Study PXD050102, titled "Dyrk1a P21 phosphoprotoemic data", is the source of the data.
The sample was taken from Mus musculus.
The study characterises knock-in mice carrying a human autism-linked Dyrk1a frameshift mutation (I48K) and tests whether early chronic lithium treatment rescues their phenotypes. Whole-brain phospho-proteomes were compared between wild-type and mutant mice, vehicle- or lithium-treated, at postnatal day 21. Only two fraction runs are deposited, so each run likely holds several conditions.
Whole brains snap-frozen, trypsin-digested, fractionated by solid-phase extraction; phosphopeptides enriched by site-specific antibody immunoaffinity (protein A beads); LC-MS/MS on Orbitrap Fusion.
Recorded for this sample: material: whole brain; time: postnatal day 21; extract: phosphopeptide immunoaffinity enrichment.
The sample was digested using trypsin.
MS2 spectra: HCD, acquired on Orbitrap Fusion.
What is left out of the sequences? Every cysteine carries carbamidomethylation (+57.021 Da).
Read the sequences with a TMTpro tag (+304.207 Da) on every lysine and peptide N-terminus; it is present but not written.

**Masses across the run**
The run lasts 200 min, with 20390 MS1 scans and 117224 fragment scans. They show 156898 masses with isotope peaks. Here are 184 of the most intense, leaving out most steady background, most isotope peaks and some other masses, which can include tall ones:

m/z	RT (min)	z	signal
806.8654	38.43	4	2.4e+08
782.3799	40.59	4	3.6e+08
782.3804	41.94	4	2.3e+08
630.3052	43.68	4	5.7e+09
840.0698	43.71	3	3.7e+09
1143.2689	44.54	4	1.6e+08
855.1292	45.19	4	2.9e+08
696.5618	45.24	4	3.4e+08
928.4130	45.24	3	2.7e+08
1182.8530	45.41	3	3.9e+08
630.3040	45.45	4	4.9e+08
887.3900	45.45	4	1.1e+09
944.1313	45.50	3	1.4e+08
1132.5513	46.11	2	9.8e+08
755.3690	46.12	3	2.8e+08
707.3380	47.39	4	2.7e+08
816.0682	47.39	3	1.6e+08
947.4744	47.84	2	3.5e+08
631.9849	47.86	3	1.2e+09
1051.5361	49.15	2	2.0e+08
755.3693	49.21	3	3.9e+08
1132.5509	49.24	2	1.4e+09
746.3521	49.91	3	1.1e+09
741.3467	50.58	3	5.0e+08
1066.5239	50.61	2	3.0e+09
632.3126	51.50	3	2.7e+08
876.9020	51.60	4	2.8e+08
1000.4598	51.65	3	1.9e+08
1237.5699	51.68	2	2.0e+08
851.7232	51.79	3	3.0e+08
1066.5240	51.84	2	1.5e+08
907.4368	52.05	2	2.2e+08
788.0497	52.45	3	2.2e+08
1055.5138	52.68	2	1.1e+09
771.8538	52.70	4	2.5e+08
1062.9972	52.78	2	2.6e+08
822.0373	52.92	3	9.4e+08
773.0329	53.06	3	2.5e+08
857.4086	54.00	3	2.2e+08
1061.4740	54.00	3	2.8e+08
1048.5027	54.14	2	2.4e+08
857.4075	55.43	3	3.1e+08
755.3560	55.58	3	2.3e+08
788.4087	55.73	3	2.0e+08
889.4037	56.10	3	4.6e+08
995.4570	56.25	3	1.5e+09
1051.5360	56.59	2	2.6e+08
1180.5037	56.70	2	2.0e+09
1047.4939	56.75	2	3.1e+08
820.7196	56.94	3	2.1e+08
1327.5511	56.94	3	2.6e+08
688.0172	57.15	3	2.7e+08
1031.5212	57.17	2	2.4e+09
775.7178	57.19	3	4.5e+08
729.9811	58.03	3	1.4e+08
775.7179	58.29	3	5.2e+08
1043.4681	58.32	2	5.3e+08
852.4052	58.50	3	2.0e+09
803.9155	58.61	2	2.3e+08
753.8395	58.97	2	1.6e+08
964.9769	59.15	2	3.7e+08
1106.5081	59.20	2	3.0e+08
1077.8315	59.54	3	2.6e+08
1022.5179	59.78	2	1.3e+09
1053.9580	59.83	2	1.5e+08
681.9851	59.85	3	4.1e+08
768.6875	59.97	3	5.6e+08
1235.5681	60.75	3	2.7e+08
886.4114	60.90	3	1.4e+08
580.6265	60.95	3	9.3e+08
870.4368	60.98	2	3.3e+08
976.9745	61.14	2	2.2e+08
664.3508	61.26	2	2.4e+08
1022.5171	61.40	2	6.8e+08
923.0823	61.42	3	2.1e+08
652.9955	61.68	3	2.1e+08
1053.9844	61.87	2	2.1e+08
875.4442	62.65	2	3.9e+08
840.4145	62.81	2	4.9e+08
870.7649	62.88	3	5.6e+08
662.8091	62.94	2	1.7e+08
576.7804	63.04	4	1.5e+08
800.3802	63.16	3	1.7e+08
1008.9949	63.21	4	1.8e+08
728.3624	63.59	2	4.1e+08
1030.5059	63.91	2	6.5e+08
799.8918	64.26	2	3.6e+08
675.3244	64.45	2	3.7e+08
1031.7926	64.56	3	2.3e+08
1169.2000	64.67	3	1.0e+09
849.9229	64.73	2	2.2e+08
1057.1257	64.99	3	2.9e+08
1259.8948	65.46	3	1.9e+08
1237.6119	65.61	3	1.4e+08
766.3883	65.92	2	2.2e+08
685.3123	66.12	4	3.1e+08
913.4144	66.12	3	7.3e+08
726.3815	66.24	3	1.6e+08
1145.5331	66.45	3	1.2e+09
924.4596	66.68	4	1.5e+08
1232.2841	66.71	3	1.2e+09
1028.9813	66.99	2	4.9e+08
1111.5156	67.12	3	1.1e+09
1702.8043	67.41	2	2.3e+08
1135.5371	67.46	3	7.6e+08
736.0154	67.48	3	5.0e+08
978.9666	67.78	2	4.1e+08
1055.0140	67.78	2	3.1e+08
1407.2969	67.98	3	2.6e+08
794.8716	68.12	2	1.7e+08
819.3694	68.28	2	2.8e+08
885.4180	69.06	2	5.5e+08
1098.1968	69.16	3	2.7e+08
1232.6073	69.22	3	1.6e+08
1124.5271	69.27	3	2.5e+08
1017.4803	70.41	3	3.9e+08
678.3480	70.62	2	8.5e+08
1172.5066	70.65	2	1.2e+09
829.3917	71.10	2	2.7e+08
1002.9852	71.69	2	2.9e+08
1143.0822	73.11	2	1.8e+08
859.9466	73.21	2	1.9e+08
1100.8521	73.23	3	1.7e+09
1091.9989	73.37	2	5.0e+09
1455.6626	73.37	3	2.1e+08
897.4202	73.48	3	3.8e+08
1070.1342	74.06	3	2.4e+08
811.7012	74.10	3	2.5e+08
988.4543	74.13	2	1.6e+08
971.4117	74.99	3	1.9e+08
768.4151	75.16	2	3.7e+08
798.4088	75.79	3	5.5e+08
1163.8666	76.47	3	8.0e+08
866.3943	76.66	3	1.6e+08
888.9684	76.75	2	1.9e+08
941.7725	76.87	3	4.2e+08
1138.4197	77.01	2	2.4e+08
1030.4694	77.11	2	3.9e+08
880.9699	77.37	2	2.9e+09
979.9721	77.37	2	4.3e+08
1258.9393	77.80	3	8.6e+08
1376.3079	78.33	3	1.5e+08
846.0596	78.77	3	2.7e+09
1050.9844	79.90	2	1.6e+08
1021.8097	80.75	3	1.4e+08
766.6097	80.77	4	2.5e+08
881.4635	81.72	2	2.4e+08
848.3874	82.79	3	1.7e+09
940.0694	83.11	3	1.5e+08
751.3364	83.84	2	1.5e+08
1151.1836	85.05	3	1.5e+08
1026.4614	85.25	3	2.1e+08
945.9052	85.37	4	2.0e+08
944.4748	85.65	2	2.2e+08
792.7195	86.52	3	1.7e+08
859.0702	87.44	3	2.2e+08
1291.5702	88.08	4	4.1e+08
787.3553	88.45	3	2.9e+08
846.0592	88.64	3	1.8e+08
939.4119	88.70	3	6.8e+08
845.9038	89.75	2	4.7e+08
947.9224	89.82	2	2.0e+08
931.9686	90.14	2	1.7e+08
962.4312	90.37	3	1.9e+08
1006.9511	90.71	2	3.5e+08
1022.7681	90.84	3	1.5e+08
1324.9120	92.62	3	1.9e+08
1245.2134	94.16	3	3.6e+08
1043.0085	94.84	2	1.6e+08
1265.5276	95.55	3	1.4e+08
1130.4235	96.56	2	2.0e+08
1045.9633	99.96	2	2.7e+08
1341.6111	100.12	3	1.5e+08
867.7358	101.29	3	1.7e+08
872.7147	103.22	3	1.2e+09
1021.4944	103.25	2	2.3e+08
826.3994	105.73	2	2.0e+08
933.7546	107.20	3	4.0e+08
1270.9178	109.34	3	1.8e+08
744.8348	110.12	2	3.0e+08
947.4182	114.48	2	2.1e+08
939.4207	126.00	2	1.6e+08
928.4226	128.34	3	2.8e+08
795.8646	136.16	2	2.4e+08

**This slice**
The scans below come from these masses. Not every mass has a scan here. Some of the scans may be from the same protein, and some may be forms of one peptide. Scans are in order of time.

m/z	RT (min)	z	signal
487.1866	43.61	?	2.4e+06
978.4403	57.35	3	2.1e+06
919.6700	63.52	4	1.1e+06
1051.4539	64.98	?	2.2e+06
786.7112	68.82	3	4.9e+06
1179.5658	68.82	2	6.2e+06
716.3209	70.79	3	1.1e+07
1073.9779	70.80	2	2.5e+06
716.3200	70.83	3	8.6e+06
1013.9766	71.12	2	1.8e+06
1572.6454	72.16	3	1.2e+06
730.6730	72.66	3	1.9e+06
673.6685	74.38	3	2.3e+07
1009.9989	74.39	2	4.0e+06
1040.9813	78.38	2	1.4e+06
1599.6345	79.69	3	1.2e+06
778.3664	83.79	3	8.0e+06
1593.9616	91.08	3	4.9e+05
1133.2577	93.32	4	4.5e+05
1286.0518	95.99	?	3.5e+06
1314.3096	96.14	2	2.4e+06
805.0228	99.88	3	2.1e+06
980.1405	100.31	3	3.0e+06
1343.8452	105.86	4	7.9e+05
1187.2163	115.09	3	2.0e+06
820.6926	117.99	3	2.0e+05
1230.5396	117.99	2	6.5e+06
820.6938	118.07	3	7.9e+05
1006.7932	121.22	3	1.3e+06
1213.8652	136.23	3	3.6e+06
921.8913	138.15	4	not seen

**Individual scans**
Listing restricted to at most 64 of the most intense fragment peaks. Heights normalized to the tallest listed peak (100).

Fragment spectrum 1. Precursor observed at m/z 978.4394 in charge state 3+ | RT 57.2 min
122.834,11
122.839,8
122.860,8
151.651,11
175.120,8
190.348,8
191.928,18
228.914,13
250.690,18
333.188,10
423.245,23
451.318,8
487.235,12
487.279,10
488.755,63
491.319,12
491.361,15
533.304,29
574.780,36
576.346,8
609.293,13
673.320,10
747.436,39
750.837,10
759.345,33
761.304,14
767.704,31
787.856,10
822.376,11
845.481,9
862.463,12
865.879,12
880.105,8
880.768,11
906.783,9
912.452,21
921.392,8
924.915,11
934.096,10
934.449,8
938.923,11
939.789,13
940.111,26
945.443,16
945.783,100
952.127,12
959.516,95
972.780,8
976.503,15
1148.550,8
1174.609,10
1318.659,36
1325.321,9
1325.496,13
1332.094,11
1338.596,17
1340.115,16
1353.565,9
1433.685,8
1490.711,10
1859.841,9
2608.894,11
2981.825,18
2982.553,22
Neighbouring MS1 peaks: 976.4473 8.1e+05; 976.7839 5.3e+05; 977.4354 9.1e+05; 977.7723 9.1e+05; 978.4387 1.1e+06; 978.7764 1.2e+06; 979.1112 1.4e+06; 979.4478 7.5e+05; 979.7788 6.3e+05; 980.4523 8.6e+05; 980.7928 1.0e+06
Call: RDGVEDGDS[+79.9663]QGDGSSQPDTISIASR
How sure: secure, 99%
From: Kalirin (Kalrn, A2CG49)
Interpreted peaks:
* 175.12 = y1 +R
* 333.19 = y3 +AS
* 533.30 = y5 +SI
* 747.44 = y7 +TI
* 862.46 = y8 +D
* 959.52 = y9 +P
* 1174.61 = y11 +SQ
* 1318.66 = y13 +GS
* 1433.69 = y14 +D
* 1490.71 = y15 +G
* 576.35 = b2 +RD
* 976.50 = b6
* 488.76 = b6++
* 1148.55 = b8 +GD
* 574.78 = b8++
* 1859.84 = y19-H3PO4
* 609.29 = b9-H3PO4++
* 673.32 = b10-H3PO4++
* 759.35 = b12-H3PO4++
* 787.86 = b13-H3PO4++
* 938.92 = b16-H3PO4++
* 945.78 = prec-H3PO4+++

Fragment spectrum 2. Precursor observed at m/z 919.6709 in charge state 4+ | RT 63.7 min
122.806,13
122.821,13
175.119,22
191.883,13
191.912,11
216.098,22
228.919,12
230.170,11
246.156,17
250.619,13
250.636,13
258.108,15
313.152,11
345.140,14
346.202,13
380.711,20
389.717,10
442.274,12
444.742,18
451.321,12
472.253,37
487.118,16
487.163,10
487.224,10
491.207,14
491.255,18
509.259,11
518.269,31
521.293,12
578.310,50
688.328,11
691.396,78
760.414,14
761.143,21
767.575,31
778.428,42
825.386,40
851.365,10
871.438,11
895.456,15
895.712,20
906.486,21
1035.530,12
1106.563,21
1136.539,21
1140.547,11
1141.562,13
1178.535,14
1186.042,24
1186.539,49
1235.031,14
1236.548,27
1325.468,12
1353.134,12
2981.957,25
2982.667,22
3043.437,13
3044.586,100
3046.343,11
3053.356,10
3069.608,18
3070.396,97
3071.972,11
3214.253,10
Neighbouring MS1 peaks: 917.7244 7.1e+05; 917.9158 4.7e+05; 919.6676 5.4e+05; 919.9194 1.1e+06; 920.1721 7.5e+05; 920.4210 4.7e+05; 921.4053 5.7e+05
Call: SEGLSQEATPSQDLIQHSCS[+79.9663]PVDHSEPEAR
How sure: uncertain, 60%
Other candidates: SEGLSQEATPSQDLIQHS[+79.9663]CSPVDHSEPEAR (outside chance, 20%); SEGLSQEATPS[+79.9663]QDLIQHSCSPVDHSEPEAR (outside chance, 10%)
From: Ubiquitin carboxyl-terminal hydrolase 36 (Usp36, B1AQJ2)
Interpreted peaks, assuming the first:
* 175.12 = y1 +R
* 246.16 = y2 +A
* 472.25 = y4 +PE
* 688.33 = y6 +SE
* 825.39 = y7 +H
* 1136.54 = y10 +PVD
* 1235.03 = y21++
* 521.29 = b2 +SE
* 578.31 = b3 +G
* 691.40 = b4 +L
* 778.43 = b5 +S
* 906.49 = b6 +Q
* 1035.53 = b7 +E
* 1106.56 = b8 +A
* 1186.04 = y21-H3PO4++
* 760.41 = b5-H2O
* 313.15 = int(PSQ)
* 345.14 = int(SQE)
* 1186.54 = y21-H3PO4++ 13C

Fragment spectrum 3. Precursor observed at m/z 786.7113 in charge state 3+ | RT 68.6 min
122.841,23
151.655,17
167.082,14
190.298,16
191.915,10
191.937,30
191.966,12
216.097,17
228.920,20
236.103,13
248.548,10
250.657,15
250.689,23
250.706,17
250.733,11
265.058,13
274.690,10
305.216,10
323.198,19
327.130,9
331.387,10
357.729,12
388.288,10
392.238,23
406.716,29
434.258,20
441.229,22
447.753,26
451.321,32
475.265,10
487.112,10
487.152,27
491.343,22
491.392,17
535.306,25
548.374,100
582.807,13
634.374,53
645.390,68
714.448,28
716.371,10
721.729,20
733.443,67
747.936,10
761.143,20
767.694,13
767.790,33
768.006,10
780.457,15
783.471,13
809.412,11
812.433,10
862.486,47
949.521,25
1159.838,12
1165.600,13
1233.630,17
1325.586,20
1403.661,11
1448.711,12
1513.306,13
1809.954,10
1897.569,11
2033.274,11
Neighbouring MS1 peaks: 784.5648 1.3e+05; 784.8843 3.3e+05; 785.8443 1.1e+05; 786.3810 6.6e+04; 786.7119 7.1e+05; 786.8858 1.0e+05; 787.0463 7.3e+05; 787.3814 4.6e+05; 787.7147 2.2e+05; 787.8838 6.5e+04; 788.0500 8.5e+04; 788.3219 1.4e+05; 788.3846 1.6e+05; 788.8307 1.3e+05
Call: ETVVESQSSQS[+79.9663]PS[+79.9663]PK
How sure: probable, 95%
From: MKIAA3013 protein (Scaf11, Q6ZPE9)
Interpreted peaks:
* 451.32 = y1 +K
* 548.37 = y2 +P
* 274.69 = y2++
* 812.43 = y4 +PS[+79.9663]
* 406.72 = y4++
* 434.26 = b1 +E
* 535.31 = b2 +T
* 634.37 = b3 +V
* 733.44 = b4 +V
* 862.49 = b5 +E
* 949.52 = b6 +S
* 714.45 = y4-H3PO4
* 357.73 = y4-H3PO4++
* 441.23 = y5-H3PO4++
* 1233.63 = b9-H2O
* 1448.71 = b11-H3PO4
* 305.22 = whole tag

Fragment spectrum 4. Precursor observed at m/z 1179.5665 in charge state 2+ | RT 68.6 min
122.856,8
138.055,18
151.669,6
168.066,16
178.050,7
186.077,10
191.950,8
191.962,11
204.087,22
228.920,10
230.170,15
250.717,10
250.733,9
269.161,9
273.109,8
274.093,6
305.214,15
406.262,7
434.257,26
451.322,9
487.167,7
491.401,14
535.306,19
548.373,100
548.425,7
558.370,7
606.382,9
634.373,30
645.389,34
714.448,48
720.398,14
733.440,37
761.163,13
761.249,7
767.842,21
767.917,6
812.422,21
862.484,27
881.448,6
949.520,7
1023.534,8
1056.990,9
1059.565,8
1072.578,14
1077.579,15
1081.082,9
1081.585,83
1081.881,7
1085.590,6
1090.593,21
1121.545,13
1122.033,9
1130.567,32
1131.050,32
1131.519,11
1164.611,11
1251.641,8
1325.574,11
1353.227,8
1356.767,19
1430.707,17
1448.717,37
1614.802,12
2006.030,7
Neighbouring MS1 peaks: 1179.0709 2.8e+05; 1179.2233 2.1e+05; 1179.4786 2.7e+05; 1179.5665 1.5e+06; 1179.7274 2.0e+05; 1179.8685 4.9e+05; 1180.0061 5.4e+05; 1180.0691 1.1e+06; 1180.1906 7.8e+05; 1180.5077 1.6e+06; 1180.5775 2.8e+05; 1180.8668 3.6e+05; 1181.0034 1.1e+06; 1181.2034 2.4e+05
The same neutral mass as scan 3, at another charge and at about the same time. Recurring here: that scan's b2, b3, b4, b5, b6, y1, y2 and y4.
Call: ETVVESQSSQS[+79.9663]PS[+79.9663]PK
How sure: secure, 99%
From: MKIAA3013 protein (Scaf11, Q6ZPE9)
Interpreted peaks:
* 451.32 = y1 +K
* 548.37 = y2 +P
* 812.42 = y4 +PS[+79.9663]
* 434.26 = b1 +E
* 535.31 = b2 +T
* 634.37 = b3 +V
* 733.44 = b4 +V
* 862.48 = b5 +E
* 949.52 = b6 +S
* 1077.58 = b7 +Q
* 1164.61 = b8 +S
* 1251.64 = b9 +S
* 714.45 = y4-H3PO4
* 881.45 = y5-H3PO4
* 1059.57 = b7-H2O
* 1448.72 = b11-H3PO4
* 406.26 = a1
* 606.38 = a3
* 1130.57 = prec-H3PO4++
* 305.21 = whole tag

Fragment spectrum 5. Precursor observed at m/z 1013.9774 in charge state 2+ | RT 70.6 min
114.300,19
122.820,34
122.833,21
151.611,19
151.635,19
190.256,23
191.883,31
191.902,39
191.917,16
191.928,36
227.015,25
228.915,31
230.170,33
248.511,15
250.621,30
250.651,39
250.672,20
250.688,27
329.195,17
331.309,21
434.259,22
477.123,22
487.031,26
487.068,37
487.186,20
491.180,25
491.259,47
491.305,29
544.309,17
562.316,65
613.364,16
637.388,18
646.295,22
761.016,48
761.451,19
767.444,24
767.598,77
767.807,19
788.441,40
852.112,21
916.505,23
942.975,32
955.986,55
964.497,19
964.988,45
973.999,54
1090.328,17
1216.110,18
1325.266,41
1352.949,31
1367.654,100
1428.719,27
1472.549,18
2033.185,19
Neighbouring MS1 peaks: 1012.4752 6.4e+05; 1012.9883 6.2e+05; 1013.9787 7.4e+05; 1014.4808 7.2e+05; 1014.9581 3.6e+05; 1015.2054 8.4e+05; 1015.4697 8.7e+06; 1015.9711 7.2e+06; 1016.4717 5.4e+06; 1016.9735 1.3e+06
Call: no confident match

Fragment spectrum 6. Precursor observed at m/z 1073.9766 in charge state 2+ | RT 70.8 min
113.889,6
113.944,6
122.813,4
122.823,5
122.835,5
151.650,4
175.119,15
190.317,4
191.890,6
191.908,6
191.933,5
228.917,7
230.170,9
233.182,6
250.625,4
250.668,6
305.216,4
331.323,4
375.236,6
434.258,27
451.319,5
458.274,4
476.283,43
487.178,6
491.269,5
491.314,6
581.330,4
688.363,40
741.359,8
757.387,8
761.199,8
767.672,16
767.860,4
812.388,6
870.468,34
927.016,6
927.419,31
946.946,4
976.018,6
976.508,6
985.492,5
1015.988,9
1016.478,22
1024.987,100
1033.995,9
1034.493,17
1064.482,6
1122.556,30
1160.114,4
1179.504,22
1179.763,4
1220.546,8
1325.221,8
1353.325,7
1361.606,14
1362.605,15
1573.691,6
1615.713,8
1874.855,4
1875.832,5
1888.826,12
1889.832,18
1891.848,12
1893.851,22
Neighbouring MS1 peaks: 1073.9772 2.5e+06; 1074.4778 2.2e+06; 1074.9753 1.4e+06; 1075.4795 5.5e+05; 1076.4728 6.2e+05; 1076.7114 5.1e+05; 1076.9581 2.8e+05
Call: EFCADHDIS[+79.9663]PDTSLR
How sure: secure, 99%
From: MKIAA3013 protein (Scaf11, Q6ZPE9)
Interpreted peaks:
* 175.12 = y1 +R
* 375.24 = y3 +SL
* 476.28 = y4 +T
* 688.36 = y6 +PD
* 1220.55 = y10
* 434.26 = b1 +E
* 581.33 = b2 +F
* 741.36 = b3 +C
* 812.39 = b4 +A
* 927.42 = b5 +D
* 1064.48 = b6 +H
* 1179.50 = b7 +D
* 458.27 = y4-H2O
* 757.39 = y7-H3PO4
* 870.47 = y8-H3PO4
* 985.49 = y9-H3PO4
* 1122.56 = y10-H3PO4
* 1615.71 = y14-H3PO4
* 1361.61 = b9-H3PO4
* 1573.69 = b11-H3PO4
* 1874.86 = b14-H3PO4
* 1024.99 = prec-H3PO4++
* 305.22 = whole tag
* 1362.61 = b9-H3PO4 13C

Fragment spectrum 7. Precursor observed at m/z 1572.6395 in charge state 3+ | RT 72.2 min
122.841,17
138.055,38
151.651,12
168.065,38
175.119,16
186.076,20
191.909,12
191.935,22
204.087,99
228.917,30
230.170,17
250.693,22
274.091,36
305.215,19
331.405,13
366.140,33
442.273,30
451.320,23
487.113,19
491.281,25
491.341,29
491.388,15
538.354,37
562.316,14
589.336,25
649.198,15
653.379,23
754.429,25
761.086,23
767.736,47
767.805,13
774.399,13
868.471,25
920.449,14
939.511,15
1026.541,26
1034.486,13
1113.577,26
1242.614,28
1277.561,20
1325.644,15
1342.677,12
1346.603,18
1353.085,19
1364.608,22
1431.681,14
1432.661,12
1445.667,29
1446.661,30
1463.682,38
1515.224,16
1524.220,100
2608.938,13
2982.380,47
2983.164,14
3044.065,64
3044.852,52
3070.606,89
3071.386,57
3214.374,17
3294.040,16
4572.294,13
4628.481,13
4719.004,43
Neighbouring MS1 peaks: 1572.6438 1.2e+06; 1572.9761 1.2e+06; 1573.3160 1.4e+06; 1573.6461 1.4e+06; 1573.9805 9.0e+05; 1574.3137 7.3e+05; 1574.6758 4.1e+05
Call: HFSEDNNESVPM[+15.9949]ECDSFCSDQNES[+79.9663]EVESSANTDSK
How sure: outside chance, 30%
Other candidates: HFSEDNNESVPM[+15.9949]ECDS[+79.9663]FCSDQNESEVESSANTDSK (outside chance, 30%); HFSEDNNESVPM[+15.9949]ECDSFCS[+79.9663]DQNESEVESSANTDSK (outside chance, 25%)
From: MKIAA3013 protein (Scaf11, Q6ZPE9)
Interpreted peaks, assuming the first:
* 451.32 = y1 +K
* 538.35 = y2 +S
* 653.38 = y3 +D
* 754.43 = y4 +T
* 868.47 = y5 +N
* 939.51 = y6 +A
* 1026.54 = y7 +S
* 1113.58 = y8 +S
* 1242.61 = y9 +E
* 442.27 = b1 +H
* 589.34 = b2 +F
* 920.45 = b5 +SED
* 1034.49 = b6 +N
* 1277.56 = b8 +NE
* 1364.61 = b9 +S
* 1463.68 = b10 +V
* 1346.60 = b9-H2O
* 1445.67 = b10-H2O
* 1446.66 = b10-NH3
* 649.20 = int(PM[+15.9949]ECD)
* 305.22 = whole tag

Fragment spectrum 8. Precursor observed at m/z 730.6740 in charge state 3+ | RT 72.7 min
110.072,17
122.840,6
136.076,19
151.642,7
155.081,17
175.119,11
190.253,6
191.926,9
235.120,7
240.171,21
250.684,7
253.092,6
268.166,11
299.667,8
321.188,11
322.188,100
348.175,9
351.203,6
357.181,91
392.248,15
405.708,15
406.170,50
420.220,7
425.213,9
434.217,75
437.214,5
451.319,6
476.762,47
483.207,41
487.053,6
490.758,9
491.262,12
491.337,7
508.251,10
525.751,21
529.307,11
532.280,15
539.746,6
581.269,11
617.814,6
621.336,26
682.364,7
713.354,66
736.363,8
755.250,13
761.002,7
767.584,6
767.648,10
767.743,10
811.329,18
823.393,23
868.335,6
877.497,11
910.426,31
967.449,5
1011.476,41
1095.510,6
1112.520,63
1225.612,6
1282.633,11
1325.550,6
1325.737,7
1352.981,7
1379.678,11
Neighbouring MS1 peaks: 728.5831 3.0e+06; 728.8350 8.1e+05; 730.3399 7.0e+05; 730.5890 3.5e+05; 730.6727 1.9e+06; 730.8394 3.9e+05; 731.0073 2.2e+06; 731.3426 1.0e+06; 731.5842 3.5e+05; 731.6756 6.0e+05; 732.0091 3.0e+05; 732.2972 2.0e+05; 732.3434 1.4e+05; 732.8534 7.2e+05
Call: SHS[+79.9663]DPGITTSSDIADFR
How sure: secure, 99%
From: Protein ENTREP3 (Entrep3, Q5HZJ5)
Interpreted peaks:
* 175.12 = y1 +R
* 322.19 = y2 +F
* 437.21 = y3 +D
* 508.25 = y4 +A
* 621.34 = y5 +I
* 736.36 = y6 +D
* 823.39 = y7 +S
* 910.43 = y8 +S
* 1011.48 = y9 +T
* 1112.52 = y10 +T
* 1225.61 = y11 +I
* 1282.63 = y12 +G
* 1379.68 = y13 +P
* 392.25 = b1 +S
* 529.31 = b2 +H
* 811.33 = b4 +S[+79.9663]D
* 406.17 = b4++
* 483.21 = b6++ +PG
* 539.75 = b7++ +I
* 299.67 = b3-H3PO4++
* 713.35 = b4-H3PO4
* 357.18 = b4-H3PO4++
* 405.71 = b5-H3PO4++
* 434.22 = b6-H3PO4++
* 490.76 = b7-H3PO4++
* 581.27 = b8-H2O++
* 1095.51 = prec++
* 155.08 = int(PG)
* 268.17 = int(PGI)
* 110.07 = immonium H

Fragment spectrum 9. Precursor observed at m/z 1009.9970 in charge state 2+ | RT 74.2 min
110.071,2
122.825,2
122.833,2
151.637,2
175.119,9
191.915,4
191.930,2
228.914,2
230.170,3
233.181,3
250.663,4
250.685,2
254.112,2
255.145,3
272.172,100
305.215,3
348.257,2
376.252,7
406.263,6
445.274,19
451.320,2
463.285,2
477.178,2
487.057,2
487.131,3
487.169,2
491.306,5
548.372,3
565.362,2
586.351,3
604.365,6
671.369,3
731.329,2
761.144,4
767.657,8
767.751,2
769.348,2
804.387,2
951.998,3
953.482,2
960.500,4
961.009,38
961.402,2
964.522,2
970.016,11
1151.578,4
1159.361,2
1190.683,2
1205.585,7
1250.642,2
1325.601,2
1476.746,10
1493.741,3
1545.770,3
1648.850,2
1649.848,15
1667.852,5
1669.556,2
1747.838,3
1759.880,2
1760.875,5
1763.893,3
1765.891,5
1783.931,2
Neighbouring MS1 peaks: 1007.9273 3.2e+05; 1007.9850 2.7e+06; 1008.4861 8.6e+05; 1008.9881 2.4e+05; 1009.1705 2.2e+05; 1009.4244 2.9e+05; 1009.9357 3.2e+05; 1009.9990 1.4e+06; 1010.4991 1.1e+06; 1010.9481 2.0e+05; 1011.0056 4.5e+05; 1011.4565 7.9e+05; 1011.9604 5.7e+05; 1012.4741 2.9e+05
Call: AS[+79.9663]PEVGHLLSQEDPR
How sure: secure, 99%
From: Serine/threonine-protein kinase LMTK1 (Aatk, Q80YE4)
Interpreted peaks:
* 175.12 = y1 +R
* 272.17 = y2 +P
* 731.33 = y6
* 1151.58 = y10
* 1250.64 = y11 +V
* 1476.75 = y13 +PE
* 376.25 = b1 +A
* 769.35 = b4 +S[+79.9663]PE
* 1747.84 = b13
* 255.15 = y2-NH3
* 1545.77 = y14-H3PO4
* 445.27 = b2-H3PO4
* 671.37 = b4-H3PO4
* 964.52 = b7-H3PO4
* 1190.68 = b9-H3PO4
* 1649.85 = b13-H3PO4
* 348.26 = a1
* 961.01 = prec-H3PO4++
* 110.07 = immonium H
* 305.22 = whole tag

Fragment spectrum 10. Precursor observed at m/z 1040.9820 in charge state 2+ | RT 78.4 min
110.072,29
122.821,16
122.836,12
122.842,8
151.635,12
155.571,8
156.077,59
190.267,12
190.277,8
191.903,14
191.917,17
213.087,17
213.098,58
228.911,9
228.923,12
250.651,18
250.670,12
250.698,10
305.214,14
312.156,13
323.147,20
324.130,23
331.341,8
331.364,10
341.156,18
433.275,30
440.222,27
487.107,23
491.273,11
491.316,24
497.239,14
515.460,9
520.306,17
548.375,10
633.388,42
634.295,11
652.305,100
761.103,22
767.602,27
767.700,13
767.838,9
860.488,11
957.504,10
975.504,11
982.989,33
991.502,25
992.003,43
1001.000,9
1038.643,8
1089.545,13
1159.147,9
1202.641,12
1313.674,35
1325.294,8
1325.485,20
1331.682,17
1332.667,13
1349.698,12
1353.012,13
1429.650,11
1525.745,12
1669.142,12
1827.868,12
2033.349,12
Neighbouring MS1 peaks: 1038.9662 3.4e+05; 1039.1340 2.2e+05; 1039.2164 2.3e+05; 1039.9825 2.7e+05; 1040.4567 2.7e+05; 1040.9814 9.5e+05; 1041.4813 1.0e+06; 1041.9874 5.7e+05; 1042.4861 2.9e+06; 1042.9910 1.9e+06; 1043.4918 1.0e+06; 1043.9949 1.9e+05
Call: QSLS[+79.9663]SADNLEPDVQGH
How sure: uncertain, 50%
Other candidates: QSLSS[+79.9663]ADNLEPDVQGH (uncertain, 50%)
From: Brefeldin A-inhibited guanine nucleotide-exchange protein 2 (Arfgef2, A2A5R2)
Interpreted peaks, assuming the first:
* 156.08 = y1 +H
* 213.10 = y2 +G
* 341.16 = y3 +Q
* 440.22 = y4 +V
* 652.31 = y6 +PD
* 433.28 = b1 +Q
* 520.31 = b2 +S
* 633.39 = b3 +L
* 1429.65 = b10
* 323.15 = y3-H2O
* 324.13 = y3-NH3
* 634.30 = y6-H2O
* 860.49 = b6-H3PO4
* 975.50 = b7-H3PO4
* 1089.55 = b8-H3PO4
* 1202.64 = b9-H3PO4
* 1331.68 = b10-H3PO4
* 213.09 = int(PD)
* 312.16 = int(PDV)
* 497.24 = int(PDVQG)
* 110.07 = immonium H
* 305.21 = whole tag

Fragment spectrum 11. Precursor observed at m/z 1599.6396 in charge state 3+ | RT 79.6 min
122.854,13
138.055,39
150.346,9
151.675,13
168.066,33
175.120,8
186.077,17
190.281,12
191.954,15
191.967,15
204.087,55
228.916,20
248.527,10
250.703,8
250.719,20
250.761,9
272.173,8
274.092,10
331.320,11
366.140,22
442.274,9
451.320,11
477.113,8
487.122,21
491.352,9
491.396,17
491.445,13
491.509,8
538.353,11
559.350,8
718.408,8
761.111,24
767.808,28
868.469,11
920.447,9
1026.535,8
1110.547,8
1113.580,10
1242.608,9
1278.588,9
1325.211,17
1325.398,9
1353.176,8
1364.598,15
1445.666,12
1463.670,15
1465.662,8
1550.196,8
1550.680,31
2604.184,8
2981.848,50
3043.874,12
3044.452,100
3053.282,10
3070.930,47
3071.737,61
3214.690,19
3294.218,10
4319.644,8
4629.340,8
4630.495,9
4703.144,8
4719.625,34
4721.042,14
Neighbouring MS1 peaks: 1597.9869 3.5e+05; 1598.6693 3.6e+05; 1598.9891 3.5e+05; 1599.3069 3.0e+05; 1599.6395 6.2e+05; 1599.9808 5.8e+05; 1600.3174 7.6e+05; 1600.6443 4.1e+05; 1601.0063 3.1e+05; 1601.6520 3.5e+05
Call: HFSEDNNESVPM[+15.9949]ECDS[+79.9663]FCS[+79.9663]DQNESEVESSANTDSK at M+1
How sure: outside chance, 30%
Other candidates: HFSEDNNESVPM[+15.9949]ECDS[+79.9663]FCSDQNES[+79.9663]EVESSANTDSK at M+1 (outside chance, 25%); HFSEDNNESVPM[+15.9949]ECDSFCS[+79.9663]DQNES[+79.9663]EVESSANTDSK at M+1 (outside chance, 25%)
From: MKIAA3013 protein (Scaf11, Q6ZPE9)
Interpreted peaks, assuming the first:
* 451.32 = y1 +K
* 538.35 = y2 +S
* 868.47 = y5 +NTD
* 1026.54 = y7 +SA
* 1113.58 = y8 +S
* 1242.61 = y9 +E
* 442.27 = b1 +H
* 920.45 = b5
* 1364.60 = b9
* 1463.67 = b10 +V
* 1445.67 = b10-H2O

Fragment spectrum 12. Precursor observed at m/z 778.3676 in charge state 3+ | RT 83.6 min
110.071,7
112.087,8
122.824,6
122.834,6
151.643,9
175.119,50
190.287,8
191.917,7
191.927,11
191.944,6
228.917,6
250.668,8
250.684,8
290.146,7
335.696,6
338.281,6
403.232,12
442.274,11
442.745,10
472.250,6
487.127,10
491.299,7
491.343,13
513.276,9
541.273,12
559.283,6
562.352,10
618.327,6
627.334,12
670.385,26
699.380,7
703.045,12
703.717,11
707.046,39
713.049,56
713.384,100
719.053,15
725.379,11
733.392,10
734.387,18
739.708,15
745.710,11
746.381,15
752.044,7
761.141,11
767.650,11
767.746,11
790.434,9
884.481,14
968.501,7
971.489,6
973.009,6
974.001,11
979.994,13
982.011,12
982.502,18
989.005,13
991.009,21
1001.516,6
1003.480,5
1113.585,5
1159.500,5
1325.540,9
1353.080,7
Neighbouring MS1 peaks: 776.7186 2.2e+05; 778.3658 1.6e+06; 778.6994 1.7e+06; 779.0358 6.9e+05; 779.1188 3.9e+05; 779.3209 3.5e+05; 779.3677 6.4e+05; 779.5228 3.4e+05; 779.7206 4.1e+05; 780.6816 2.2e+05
Call: HLDVDLDRQS[+79.9663]LSS[+79.9663]IDR
How sure: probable, 90%
Other candidates: HLDVDLDRQS[+79.9663]LS[+79.9663]SIDR (outside chance, 10%)
From: Brefeldin A-inhibited guanine nucleotide-exchange protein 2 (Arfgef2, A2A5R2)
Interpreted peaks, assuming the first:
* 175.12 = y1 +R
* 290.15 = y2 +D
* 403.23 = y3 +I
* 442.27 = b1 +H
* 670.39 = b3 +LD
* 335.70 = b3++
* 884.48 = b5 +VD
* 442.75 = b5++
* 472.25 = y4-H3PO4
* 559.28 = y5-H3PO4
* 733.39 = b10-H3PO4++
* 745.71 = prec-H3PO4+++
* 513.28 = int(LDRQ)
* 110.07 = immonium H
* 112.09 = immonium R-NH3

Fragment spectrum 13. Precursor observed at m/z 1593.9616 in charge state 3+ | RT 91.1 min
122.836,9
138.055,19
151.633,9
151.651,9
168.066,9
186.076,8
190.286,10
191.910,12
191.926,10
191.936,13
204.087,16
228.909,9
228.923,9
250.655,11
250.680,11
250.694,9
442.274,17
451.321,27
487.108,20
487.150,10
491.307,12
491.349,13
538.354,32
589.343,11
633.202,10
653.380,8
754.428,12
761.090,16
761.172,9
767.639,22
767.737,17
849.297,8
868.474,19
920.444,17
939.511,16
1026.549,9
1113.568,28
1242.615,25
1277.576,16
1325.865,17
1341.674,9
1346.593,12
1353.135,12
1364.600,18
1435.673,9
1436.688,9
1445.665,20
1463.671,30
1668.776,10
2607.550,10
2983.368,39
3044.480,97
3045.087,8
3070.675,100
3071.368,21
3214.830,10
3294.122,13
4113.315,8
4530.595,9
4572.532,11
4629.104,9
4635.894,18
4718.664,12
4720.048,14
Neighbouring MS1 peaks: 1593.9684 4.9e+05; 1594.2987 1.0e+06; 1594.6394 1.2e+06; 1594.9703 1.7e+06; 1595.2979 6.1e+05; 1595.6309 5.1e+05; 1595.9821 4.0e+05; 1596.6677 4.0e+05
Call: HFSEDNNESVPMECDS[+79.9663]FCSDQNES[+79.9663]EVESSANTDSK
How sure: uncertain, 40%
Other candidates: HFSEDNNESVPMECDSFCS[+79.9663]DQNES[+79.9663]EVESSANTDSK (outside chance, 35%); HFSEDNNESVPMECDS[+79.9663]FCS[+79.9663]DQNESEVESSANTDSK (outside chance, 20%)
From: MKIAA3013 protein (Scaf11, Q6ZPE9)
Interpreted peaks, assuming the first:
* 451.32 = y1 +K
* 538.35 = y2 +S
* 653.38 = y3 +D
* 754.43 = y4 +T
* 868.47 = y5 +N
* 939.51 = y6 +A
* 1026.55 = y7 +S
* 1113.57 = y8 +S
* 1242.62 = y9 +E
* 1341.67 = y10 +V
* 442.27 = b1 +H
* 589.34 = b2 +F
* 920.44 = b5 +SED
* 1277.58 = b8 +NNE
* 1364.60 = b9 +S
* 1463.67 = b10 +V
* 1346.59 = b9-H2O
* 1445.67 = b10-H2O
* 1435.67 = a10
* 633.20 = int(PMECD)
* 1436.69 = a10 13C

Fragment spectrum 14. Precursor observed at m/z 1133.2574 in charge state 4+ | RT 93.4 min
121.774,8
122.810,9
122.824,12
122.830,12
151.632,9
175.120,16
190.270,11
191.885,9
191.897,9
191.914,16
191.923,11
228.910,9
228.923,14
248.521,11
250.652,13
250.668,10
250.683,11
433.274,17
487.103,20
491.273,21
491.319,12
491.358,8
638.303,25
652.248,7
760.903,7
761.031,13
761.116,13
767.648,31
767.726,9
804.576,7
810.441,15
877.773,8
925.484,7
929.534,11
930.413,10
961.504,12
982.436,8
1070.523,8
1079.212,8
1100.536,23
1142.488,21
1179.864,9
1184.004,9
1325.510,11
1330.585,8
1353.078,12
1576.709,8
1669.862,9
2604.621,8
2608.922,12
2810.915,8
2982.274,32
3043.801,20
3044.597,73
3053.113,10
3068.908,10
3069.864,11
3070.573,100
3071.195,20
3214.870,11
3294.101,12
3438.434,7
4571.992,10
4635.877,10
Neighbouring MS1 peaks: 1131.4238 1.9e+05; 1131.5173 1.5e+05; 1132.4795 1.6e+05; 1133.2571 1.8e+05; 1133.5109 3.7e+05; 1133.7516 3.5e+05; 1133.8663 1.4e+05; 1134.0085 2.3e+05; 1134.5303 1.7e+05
Call: QPQGTIPHVEEVTEAGDSEGEQSY[+79.9663]FVSTPDEYPGGHDR at M+1
How sure: uncertain, 45%
Other candidates: QPQGTIPHVEEVTEAGDS[+79.9663]EGEQSYFVSTPDEYPGGHDR at M+1 (outside chance, 20%); QPQGTIPHVEEVTEAGDSEGEQS[+79.9663]YFVSTPDEYPGGHDR at M+1 (outside chance, 20%)
From: Synemin (Synm, Q70IV5)
Interpreted peaks, assuming the first:
* 175.12 = y1 +R
* 638.30 = y6
* 930.41 = y8 +EY
* 1142.49 = y10 +PD
* 1576.71 = y14
* 433.27 = b1 +Q
* 929.53 = b6
* 760.90 = b11++
* 810.44 = b12++ +V
* 925.48 = b14++ +TE

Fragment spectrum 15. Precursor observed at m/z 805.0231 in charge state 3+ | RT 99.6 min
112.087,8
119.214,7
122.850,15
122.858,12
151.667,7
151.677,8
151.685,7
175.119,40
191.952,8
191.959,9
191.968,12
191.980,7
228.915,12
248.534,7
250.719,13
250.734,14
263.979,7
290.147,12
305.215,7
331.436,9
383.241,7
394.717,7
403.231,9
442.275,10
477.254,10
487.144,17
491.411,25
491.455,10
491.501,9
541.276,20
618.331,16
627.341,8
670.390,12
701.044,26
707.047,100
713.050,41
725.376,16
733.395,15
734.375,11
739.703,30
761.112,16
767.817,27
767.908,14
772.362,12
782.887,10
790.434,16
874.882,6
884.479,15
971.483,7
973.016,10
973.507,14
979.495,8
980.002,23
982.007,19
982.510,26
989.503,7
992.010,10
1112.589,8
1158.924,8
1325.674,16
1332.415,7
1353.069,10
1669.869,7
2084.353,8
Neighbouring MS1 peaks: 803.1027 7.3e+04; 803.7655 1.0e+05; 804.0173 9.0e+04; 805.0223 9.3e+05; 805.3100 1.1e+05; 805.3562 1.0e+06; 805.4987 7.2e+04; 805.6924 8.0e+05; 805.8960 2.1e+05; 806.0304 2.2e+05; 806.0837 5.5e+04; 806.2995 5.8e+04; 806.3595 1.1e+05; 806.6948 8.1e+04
Compared with scan 12, the neutral mass is about 79.97 Da heavier. Shared peaks include that scan's b1, b3, b5, y1, y2 and y3.
Call: HLDVDLDRQS[+79.9663]LS[+79.9663]S[+79.9663]IDR
How sure: probable, 85%
From: Brefeldin A-inhibited guanine nucleotide-exchange protein 2 (Arfgef2, A2A5R2)
Interpreted peaks:
* 175.12 = y1 +R
* 290.15 = y2 +D
* 403.23 = y3 +I
* 442.28 = b1 +H
* 670.39 = b3 +LD
* 884.48 = b5 +VD
* 1112.59 = b7 +LD
* 733.40 = b10-H3PO4++
* 772.36 = prec-H3PO4+++
* 112.09 = immonium R-NH3
* 305.22 = whole tag

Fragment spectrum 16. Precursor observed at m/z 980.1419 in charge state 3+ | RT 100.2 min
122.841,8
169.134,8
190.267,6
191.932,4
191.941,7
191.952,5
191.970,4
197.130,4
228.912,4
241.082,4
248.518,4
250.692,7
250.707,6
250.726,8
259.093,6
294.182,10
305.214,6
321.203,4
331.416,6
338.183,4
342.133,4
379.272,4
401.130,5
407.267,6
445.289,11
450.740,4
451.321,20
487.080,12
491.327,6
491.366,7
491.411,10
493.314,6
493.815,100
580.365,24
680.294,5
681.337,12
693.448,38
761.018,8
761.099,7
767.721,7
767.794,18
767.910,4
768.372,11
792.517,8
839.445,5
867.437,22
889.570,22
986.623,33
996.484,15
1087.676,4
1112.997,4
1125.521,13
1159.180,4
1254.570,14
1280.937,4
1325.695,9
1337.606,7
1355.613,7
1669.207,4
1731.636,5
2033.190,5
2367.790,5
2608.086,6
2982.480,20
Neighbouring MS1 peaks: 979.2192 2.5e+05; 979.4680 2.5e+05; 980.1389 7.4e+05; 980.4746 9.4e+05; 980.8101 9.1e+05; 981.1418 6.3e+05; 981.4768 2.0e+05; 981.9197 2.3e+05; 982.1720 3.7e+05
Call: SSSDSVEEETVDS[+79.9663]DTPPVLEK
How sure: probable, 85%
Other candidates: SSSDSVEEETVDSDT[+79.9663]PPVLEK (outside chance, 5%)
From: MKIAA3013 protein (Scaf11, Q6ZPE9)
Interpreted peaks, assuming the first:
* 451.32 = y1 +K
* 580.37 = y2 +E
* 693.45 = y3 +L
* 792.52 = y4 +V
* 889.57 = y5 +P
* 445.29 = y5++
* 986.62 = y6 +P
* 493.82 = y6++
* 1087.68 = y7 +T
* 681.34 = b4
* 768.37 = b5 +S
* 867.44 = b6 +V
* 996.48 = b7 +E
* 1125.52 = b8 +E
* 1254.57 = b9 +E
* 1355.61 = b10 +T
* 1337.61 = b10-H2O
* 839.45 = a6
* 169.13 = int(PV-CO)
* 197.13 = int(PV)
* 241.08 = int(EE-H2O)
* 259.09 = int(EE)
* 294.18 = int(PPV)
* 407.27 = int(PPVL)
* 305.21 = whole tag

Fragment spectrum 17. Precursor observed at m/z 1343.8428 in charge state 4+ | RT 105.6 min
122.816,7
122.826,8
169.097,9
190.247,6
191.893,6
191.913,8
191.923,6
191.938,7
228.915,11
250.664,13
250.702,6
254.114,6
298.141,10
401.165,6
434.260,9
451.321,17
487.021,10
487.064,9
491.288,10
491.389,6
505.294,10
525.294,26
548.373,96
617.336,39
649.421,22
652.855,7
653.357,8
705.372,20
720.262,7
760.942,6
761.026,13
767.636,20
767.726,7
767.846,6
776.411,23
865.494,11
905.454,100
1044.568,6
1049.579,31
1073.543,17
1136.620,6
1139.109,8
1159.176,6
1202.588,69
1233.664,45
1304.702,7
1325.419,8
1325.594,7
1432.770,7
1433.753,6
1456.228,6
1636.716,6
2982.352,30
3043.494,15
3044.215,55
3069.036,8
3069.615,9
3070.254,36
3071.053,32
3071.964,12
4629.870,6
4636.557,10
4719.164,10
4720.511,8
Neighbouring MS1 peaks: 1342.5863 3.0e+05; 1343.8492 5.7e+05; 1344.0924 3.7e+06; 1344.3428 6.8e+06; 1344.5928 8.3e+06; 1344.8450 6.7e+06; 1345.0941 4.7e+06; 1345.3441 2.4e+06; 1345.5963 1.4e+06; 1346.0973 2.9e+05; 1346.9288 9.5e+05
Call: no peptide assigned

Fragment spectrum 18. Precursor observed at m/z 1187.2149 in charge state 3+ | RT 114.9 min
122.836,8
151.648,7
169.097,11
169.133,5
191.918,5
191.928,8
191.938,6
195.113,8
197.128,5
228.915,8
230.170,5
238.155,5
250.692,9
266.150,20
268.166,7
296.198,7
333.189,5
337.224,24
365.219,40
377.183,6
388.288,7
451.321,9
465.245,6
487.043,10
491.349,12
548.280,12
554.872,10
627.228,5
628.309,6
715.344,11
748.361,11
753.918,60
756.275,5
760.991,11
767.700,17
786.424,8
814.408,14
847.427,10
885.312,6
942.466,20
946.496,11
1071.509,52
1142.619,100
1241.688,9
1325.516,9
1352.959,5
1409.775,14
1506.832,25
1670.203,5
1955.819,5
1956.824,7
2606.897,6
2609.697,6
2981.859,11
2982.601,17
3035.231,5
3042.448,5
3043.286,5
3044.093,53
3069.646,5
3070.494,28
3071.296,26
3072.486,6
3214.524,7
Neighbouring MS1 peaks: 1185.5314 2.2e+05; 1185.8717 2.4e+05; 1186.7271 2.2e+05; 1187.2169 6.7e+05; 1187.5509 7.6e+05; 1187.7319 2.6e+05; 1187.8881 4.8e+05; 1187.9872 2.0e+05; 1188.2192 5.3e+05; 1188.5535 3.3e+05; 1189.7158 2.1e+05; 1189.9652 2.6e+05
Call: CYSVQEPS[+79.9663]EDSEEEPPAVPVVVAESQSAR
How sure: uncertain, 55%
Other candidates: CYSVQEPSEDS[+79.9663]EEEPPAVPVVVAESQSAR (uncertain, 40%)
From: Serine/threonine-protein kinase LMTK1 (Aatk, Q80YE4)
Interpreted peaks, assuming the first:
* 333.19 = y3 +SAR
* 548.28 = y5 +SQ
* 748.36 = y7 +AE
* 847.43 = y8 +V
* 946.50 = y9 +V
* 1142.62 = y11 +PV
* 1241.69 = y12 +V
* 1409.78 = y14 +PA
* 1506.83 = y15 +P
* 753.92 = y15++
* 465.25 = b1 +C
* 628.31 = b2 +Y
* 715.34 = b3 +S
* 814.41 = b4 +V
* 942.47 = b5 +Q
* 1071.51 = b6 +E
* 1955.82 = b14-H3PO4
* 169.10 = int(PA)
* 169.13 = int(VP-CO)
* 195.11 = int(PP)
* 197.13 = int(VP)
* 266.15 = int(PPA)
* 268.17 = int(PAV)
* 296.20 = int(VPV)
* 365.22 = int(PPAV)
* 1956.82 = b14-H3PO4 13C

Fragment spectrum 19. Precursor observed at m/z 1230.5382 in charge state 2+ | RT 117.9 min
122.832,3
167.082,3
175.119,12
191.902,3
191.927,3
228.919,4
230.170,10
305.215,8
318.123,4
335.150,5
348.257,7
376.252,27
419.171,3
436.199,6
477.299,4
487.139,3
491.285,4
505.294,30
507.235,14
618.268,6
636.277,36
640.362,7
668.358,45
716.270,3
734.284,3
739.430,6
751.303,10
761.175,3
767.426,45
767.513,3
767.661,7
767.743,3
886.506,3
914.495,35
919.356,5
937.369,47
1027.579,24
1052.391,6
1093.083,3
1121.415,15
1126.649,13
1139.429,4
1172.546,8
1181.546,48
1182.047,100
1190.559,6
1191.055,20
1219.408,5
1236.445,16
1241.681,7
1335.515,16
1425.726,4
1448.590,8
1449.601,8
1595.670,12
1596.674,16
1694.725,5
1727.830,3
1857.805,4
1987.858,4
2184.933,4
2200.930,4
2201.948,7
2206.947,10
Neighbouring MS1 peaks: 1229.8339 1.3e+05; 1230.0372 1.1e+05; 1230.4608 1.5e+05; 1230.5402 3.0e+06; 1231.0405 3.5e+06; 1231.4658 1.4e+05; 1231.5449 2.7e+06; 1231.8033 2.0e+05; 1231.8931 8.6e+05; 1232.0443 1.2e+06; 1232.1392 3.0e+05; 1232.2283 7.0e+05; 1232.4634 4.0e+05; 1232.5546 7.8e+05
Call: AEYVFIVDS[+79.9663]DGEDEATCR
How sure: secure, 99%
From: Muscular LMNA-interacting protein (Mlip, Q5FW52)
Interpreted peaks:
* 175.12 = y1 +R
* 335.15 = y2 +C
* 436.20 = y3 +T
* 507.24 = y4 +A
* 636.28 = y5 +E
* 751.30 = y6 +D
* 937.37 = y8 +GE
* 1052.39 = y9 +D
* 376.25 = b1 +A
* 505.29 = b2 +E
* 668.36 = b3 +Y
* 767.43 = b4 +V
* 914.50 = b5 +F
* 1027.58 = b6 +I
* 1126.65 = b7 +V
* 1241.68 = b8 +D
* 318.12 = y2-NH3
* 419.17 = y3-NH3
* 618.27 = y5-H2O
* 734.28 = y6-NH3
* 919.36 = y8-H2O
* 1121.42 = y10-H3PO4
* 1236.45 = y11-H3PO4
* 1335.52 = y12-H3PO4
* 1448.59 = y13-H3PO4
* 1595.67 = y14-H3PO4
* 1694.73 = y15-H3PO4
* 1857.81 = y16-H3PO4
* 1425.73 = b10-H3PO4
* 348.26 = a1
* 477.30 = a2
* 640.36 = a3
* 739.43 = a4
* 886.51 = a5
* 1181.55 = prec-H3PO4++
* 305.22 = whole tag
* 1182.05 = prec-H3PO4++ 13C
* 1449.60 = y13-H3PO4 13C
* 1596.67 = y14-H3PO4 13C

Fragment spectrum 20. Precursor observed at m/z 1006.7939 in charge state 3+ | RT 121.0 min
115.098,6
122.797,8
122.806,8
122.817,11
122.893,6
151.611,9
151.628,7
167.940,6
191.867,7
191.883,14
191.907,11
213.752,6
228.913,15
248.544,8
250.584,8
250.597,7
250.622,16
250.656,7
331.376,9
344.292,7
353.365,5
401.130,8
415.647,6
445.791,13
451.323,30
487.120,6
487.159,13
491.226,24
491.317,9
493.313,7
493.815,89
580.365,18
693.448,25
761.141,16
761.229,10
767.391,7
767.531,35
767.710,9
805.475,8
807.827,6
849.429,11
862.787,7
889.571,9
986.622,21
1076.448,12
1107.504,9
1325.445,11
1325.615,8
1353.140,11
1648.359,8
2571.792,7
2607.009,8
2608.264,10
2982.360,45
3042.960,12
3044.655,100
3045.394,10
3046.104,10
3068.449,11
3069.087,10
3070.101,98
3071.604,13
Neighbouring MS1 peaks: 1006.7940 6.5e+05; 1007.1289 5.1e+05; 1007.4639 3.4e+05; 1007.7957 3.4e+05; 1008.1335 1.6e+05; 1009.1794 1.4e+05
Call: SSSDS[+79.9663]VEEETVDS[+79.9663]DTPPVLEK
How sure: outside chance, 15%
Other candidates: SSSDS[+79.9663]VEEET[+79.9663]VDSDTPPVLEK (outside chance, 15%); SSSDS[+79.9663]VEEETVDSDT[+79.9663]PPVLEK (outside chance, 10%); SSS[+79.9663]DSVEEETVDS[+79.9663]DTPPVLEK (outside chance, 10%)
From: MKIAA3013 protein (Scaf11, Q6ZPE9), if the peptide is right
Interpreted peaks, assuming the first:
* 451.32 = y1 +K
* 580.37 = y2 +E
* 693.45 = y3 +L
* 889.57 = y5 +PV
* 986.62 = y6 +P
* 493.82 = y6++
* 1076.45 = b7
* 849.43 = b6-H3PO4
* 1107.50 = b8-H3PO4

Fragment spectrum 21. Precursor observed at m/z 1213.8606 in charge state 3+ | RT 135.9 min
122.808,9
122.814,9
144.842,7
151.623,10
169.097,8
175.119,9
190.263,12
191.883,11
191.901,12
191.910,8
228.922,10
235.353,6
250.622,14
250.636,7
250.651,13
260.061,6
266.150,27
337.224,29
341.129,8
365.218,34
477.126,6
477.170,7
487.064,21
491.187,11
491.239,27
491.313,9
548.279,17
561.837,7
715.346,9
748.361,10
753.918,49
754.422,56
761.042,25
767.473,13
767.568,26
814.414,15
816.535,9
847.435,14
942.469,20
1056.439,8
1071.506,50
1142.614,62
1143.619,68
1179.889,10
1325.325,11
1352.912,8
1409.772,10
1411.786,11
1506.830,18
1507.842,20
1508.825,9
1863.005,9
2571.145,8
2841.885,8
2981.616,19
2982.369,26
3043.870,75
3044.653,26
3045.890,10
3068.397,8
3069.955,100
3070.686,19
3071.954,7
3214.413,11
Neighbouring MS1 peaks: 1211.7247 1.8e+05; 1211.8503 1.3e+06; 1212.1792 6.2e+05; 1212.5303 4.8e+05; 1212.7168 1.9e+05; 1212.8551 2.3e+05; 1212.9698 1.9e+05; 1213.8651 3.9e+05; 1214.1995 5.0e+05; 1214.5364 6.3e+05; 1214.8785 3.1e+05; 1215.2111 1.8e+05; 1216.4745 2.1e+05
Call: CYSVQEPS[+79.9663]EDS[+79.9663]EEEPPAVPVVVAESQSAR
How sure: probable, 90%
From: Serine/threonine-protein kinase LMTK1 (Aatk, Q80YE4)
Interpreted peaks:
* 175.12 = y1 +R
* 548.28 = y5
* 748.36 = y7 +AE
* 847.44 = y8 +V
* 1142.61 = y11 +PVV
* 1409.77 = y14 +PAV
* 1506.83 = y15 +P
* 753.92 = y15++
* 715.35 = b3 +CYS
* 814.41 = b4 +V
* 942.47 = b5 +Q
* 1071.51 = b6 +E
* 266.15 = int(PPA)
* 365.22 = int(PPAV)
* 754.42 = y15++ 13C
* 1143.62 = y11 13C
* 1507.84 = y15 13C

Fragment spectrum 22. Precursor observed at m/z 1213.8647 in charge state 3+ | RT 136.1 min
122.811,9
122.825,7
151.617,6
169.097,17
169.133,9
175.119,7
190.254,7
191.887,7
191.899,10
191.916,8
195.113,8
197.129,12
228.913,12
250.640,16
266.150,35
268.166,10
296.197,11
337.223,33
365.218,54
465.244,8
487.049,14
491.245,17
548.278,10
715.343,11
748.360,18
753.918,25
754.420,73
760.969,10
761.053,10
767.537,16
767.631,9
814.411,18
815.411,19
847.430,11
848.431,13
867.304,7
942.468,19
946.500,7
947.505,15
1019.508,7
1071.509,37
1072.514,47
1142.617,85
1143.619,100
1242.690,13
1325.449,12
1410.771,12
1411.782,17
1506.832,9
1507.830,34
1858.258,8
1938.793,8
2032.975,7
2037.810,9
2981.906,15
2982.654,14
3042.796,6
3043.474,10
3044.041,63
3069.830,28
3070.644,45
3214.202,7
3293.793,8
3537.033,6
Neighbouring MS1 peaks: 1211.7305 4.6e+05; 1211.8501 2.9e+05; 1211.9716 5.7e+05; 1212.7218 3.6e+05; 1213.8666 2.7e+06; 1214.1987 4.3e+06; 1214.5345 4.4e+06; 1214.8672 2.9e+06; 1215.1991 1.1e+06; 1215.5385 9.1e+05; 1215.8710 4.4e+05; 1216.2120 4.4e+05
The same precursor as scan 21 and at about the same time. Recurring here: scan 21's b6, y1, y5, y7, y8, y11, y15 and y15++.
Call: CYSVQEPS[+79.9663]EDS[+79.9663]EEEPPAVPVVVAESQSAR
How sure: probable, 90%
From: Serine/threonine-protein kinase LMTK1 (Aatk, Q80YE4)
Interpreted peaks:
* 175.12 = y1 +R
* 548.28 = y5
* 748.36 = y7 +AE
* 847.43 = y8 +V
* 946.50 = y9 +V
* 1142.62 = y11 +PV
* 1506.83 = y15
* 753.92 = y15++
* 465.24 = b1 +C
* 715.34 = b3 +YS
* 814.41 = b4 +V
* 942.47 = b5 +Q
* 1071.51 = b6 +E
* 266.15 = int(PPA)
* 268.17 = int(PAV)
* 296.20 = int(VPV)
* 365.22 = int(PPAV)
* 1072.51 = b6 13C
* 1143.62 = y11 13C

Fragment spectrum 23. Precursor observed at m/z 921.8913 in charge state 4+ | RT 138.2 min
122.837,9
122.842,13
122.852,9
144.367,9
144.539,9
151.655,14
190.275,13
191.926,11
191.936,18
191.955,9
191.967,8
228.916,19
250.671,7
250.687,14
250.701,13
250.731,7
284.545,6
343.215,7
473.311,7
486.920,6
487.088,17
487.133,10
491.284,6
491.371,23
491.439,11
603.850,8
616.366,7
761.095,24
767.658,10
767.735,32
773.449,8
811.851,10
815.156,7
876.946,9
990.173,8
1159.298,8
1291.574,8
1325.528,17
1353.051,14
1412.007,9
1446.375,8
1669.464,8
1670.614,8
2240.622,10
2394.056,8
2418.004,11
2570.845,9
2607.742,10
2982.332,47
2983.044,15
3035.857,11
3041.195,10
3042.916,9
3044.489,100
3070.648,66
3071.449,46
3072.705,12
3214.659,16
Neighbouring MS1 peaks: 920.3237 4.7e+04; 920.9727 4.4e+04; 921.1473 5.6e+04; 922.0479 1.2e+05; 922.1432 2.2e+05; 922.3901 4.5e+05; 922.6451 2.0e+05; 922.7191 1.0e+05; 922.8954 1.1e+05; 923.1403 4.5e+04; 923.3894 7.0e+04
Call: none found

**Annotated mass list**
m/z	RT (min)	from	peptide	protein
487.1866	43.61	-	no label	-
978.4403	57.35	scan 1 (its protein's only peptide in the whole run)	RDGVEDGDS[+79.9663]QGDGSSQPDTISIASR	Kalrn (rests on one peptide)
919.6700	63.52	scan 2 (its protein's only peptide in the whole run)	SEGLSQEATPSQDLIQHSCS[+79.9663]PVDHSEPEAR (site uncertain)	Usp36 (rests on one peptide)
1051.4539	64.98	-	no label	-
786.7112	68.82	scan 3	ETVVESQSSQS[+79.9663]PS[+79.9663]PK	Scaf11
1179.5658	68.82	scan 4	ETVVESQSSQS[+79.9663]PS[+79.9663]PK	Scaf11
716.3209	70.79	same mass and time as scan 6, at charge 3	EFCADHDIS[+79.9663]PDTSLR	Scaf11
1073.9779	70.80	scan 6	EFCADHDIS[+79.9663]PDTSLR	Scaf11
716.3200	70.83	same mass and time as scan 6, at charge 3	EFCADHDIS[+79.9663]PDTSLR	Scaf11
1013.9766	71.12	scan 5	no label	-
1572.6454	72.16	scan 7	HFSEDNNESVPM[+15.9949]ECDSFCSDQNES[+79.9663]EVESSANTDSK (site uncertain)	Scaf11
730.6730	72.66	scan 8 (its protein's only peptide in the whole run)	SHS[+79.9663]DPGITTSSDIADFR	Entrep3 (rests on one peptide)
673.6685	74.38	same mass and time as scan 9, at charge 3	AS[+79.9663]PEVGHLLSQEDPR	Aatk
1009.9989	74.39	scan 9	AS[+79.9663]PEVGHLLSQEDPR	Aatk
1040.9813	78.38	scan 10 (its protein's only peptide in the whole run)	QSLS[+79.9663]SADNLEPDVQGH (site uncertain)	Arfgef2 (rests on one peptide)
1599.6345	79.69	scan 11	HFSEDNNESVPM[+15.9949]ECDS[+79.9663]FCS[+79.9663]DQNESEVESSANTDSK at M+1 (site uncertain)	Scaf11
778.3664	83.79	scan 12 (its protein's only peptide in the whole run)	HLDVDLDRQS[+79.9663]LSS[+79.9663]IDR (site uncertain)	Arfgef2 (rests on one peptide)
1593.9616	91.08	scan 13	HFSEDNNESVPMECDS[+79.9663]FCSDQNES[+79.9663]EVESSANTDSK (site uncertain)	Scaf11
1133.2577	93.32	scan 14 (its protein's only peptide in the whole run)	QPQGTIPHVEEVTEAGDSEGEQSY[+79.9663]FVSTPDEYPGGHDR at M+1 (site uncertain)	Synm (rests on one peptide)
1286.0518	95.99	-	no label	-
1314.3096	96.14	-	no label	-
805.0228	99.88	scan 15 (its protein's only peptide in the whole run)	HLDVDLDRQS[+79.9663]LS[+79.9663]S[+79.9663]IDR	Arfgef2 (rests on one peptide)
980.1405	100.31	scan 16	SSSDSVEEETVDS[+79.9663]DTPPVLEK (site uncertain)	Scaf11
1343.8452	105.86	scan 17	no label	-
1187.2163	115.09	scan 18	CYSVQEPS[+79.9663]EDSEEEPPAVPVVVAESQSAR (site uncertain)	Aatk
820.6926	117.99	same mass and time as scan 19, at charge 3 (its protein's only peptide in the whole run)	AEYVFIVDS[+79.9663]DGEDEATCR	Mlip (rests on one peptide)
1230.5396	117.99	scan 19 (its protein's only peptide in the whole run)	AEYVFIVDS[+79.9663]DGEDEATCR	Mlip (rests on one peptide)
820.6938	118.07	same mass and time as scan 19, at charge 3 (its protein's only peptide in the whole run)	AEYVFIVDS[+79.9663]DGEDEATCR	Mlip (rests on one peptide)
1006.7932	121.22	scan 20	SSSDS[+79.9663]VEEETVDS[+79.9663]DTPPVLEK (only a guess)	Scaf11, if the peptide is right
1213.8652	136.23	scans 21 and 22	CYSVQEPS[+79.9663]EDS[+79.9663]EEEPPAVPVVVAESQSAR	Aatk
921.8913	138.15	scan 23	no label	-

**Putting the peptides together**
- Scans 3, 4, 6, 7, 11, 13 and 16: 4 peptides of MKIAA3013 protein (Scaf11, Q6ZPE9). These scans cover residues 425-445, 517-531, 764-798 and 874-888 of its 1461 residues. Scan 20 may belong here too.
- Scans 9, 18, 21 and 22: 2 peptides of Serine/threonine-protein kinase LMTK1 (Aatk, Q80YE4). These scans cover residues 717-731 and 1168-1196 of its 1365 residues.
- Scans 10, 12 and 15: 2 peptides of Brefeldin A-inhibited guanine nucleotide-exchange protein 2 (Arfgef2, A2A5R2). These scans cover residues 352-367 and 1509-1524 of its 1792 residues.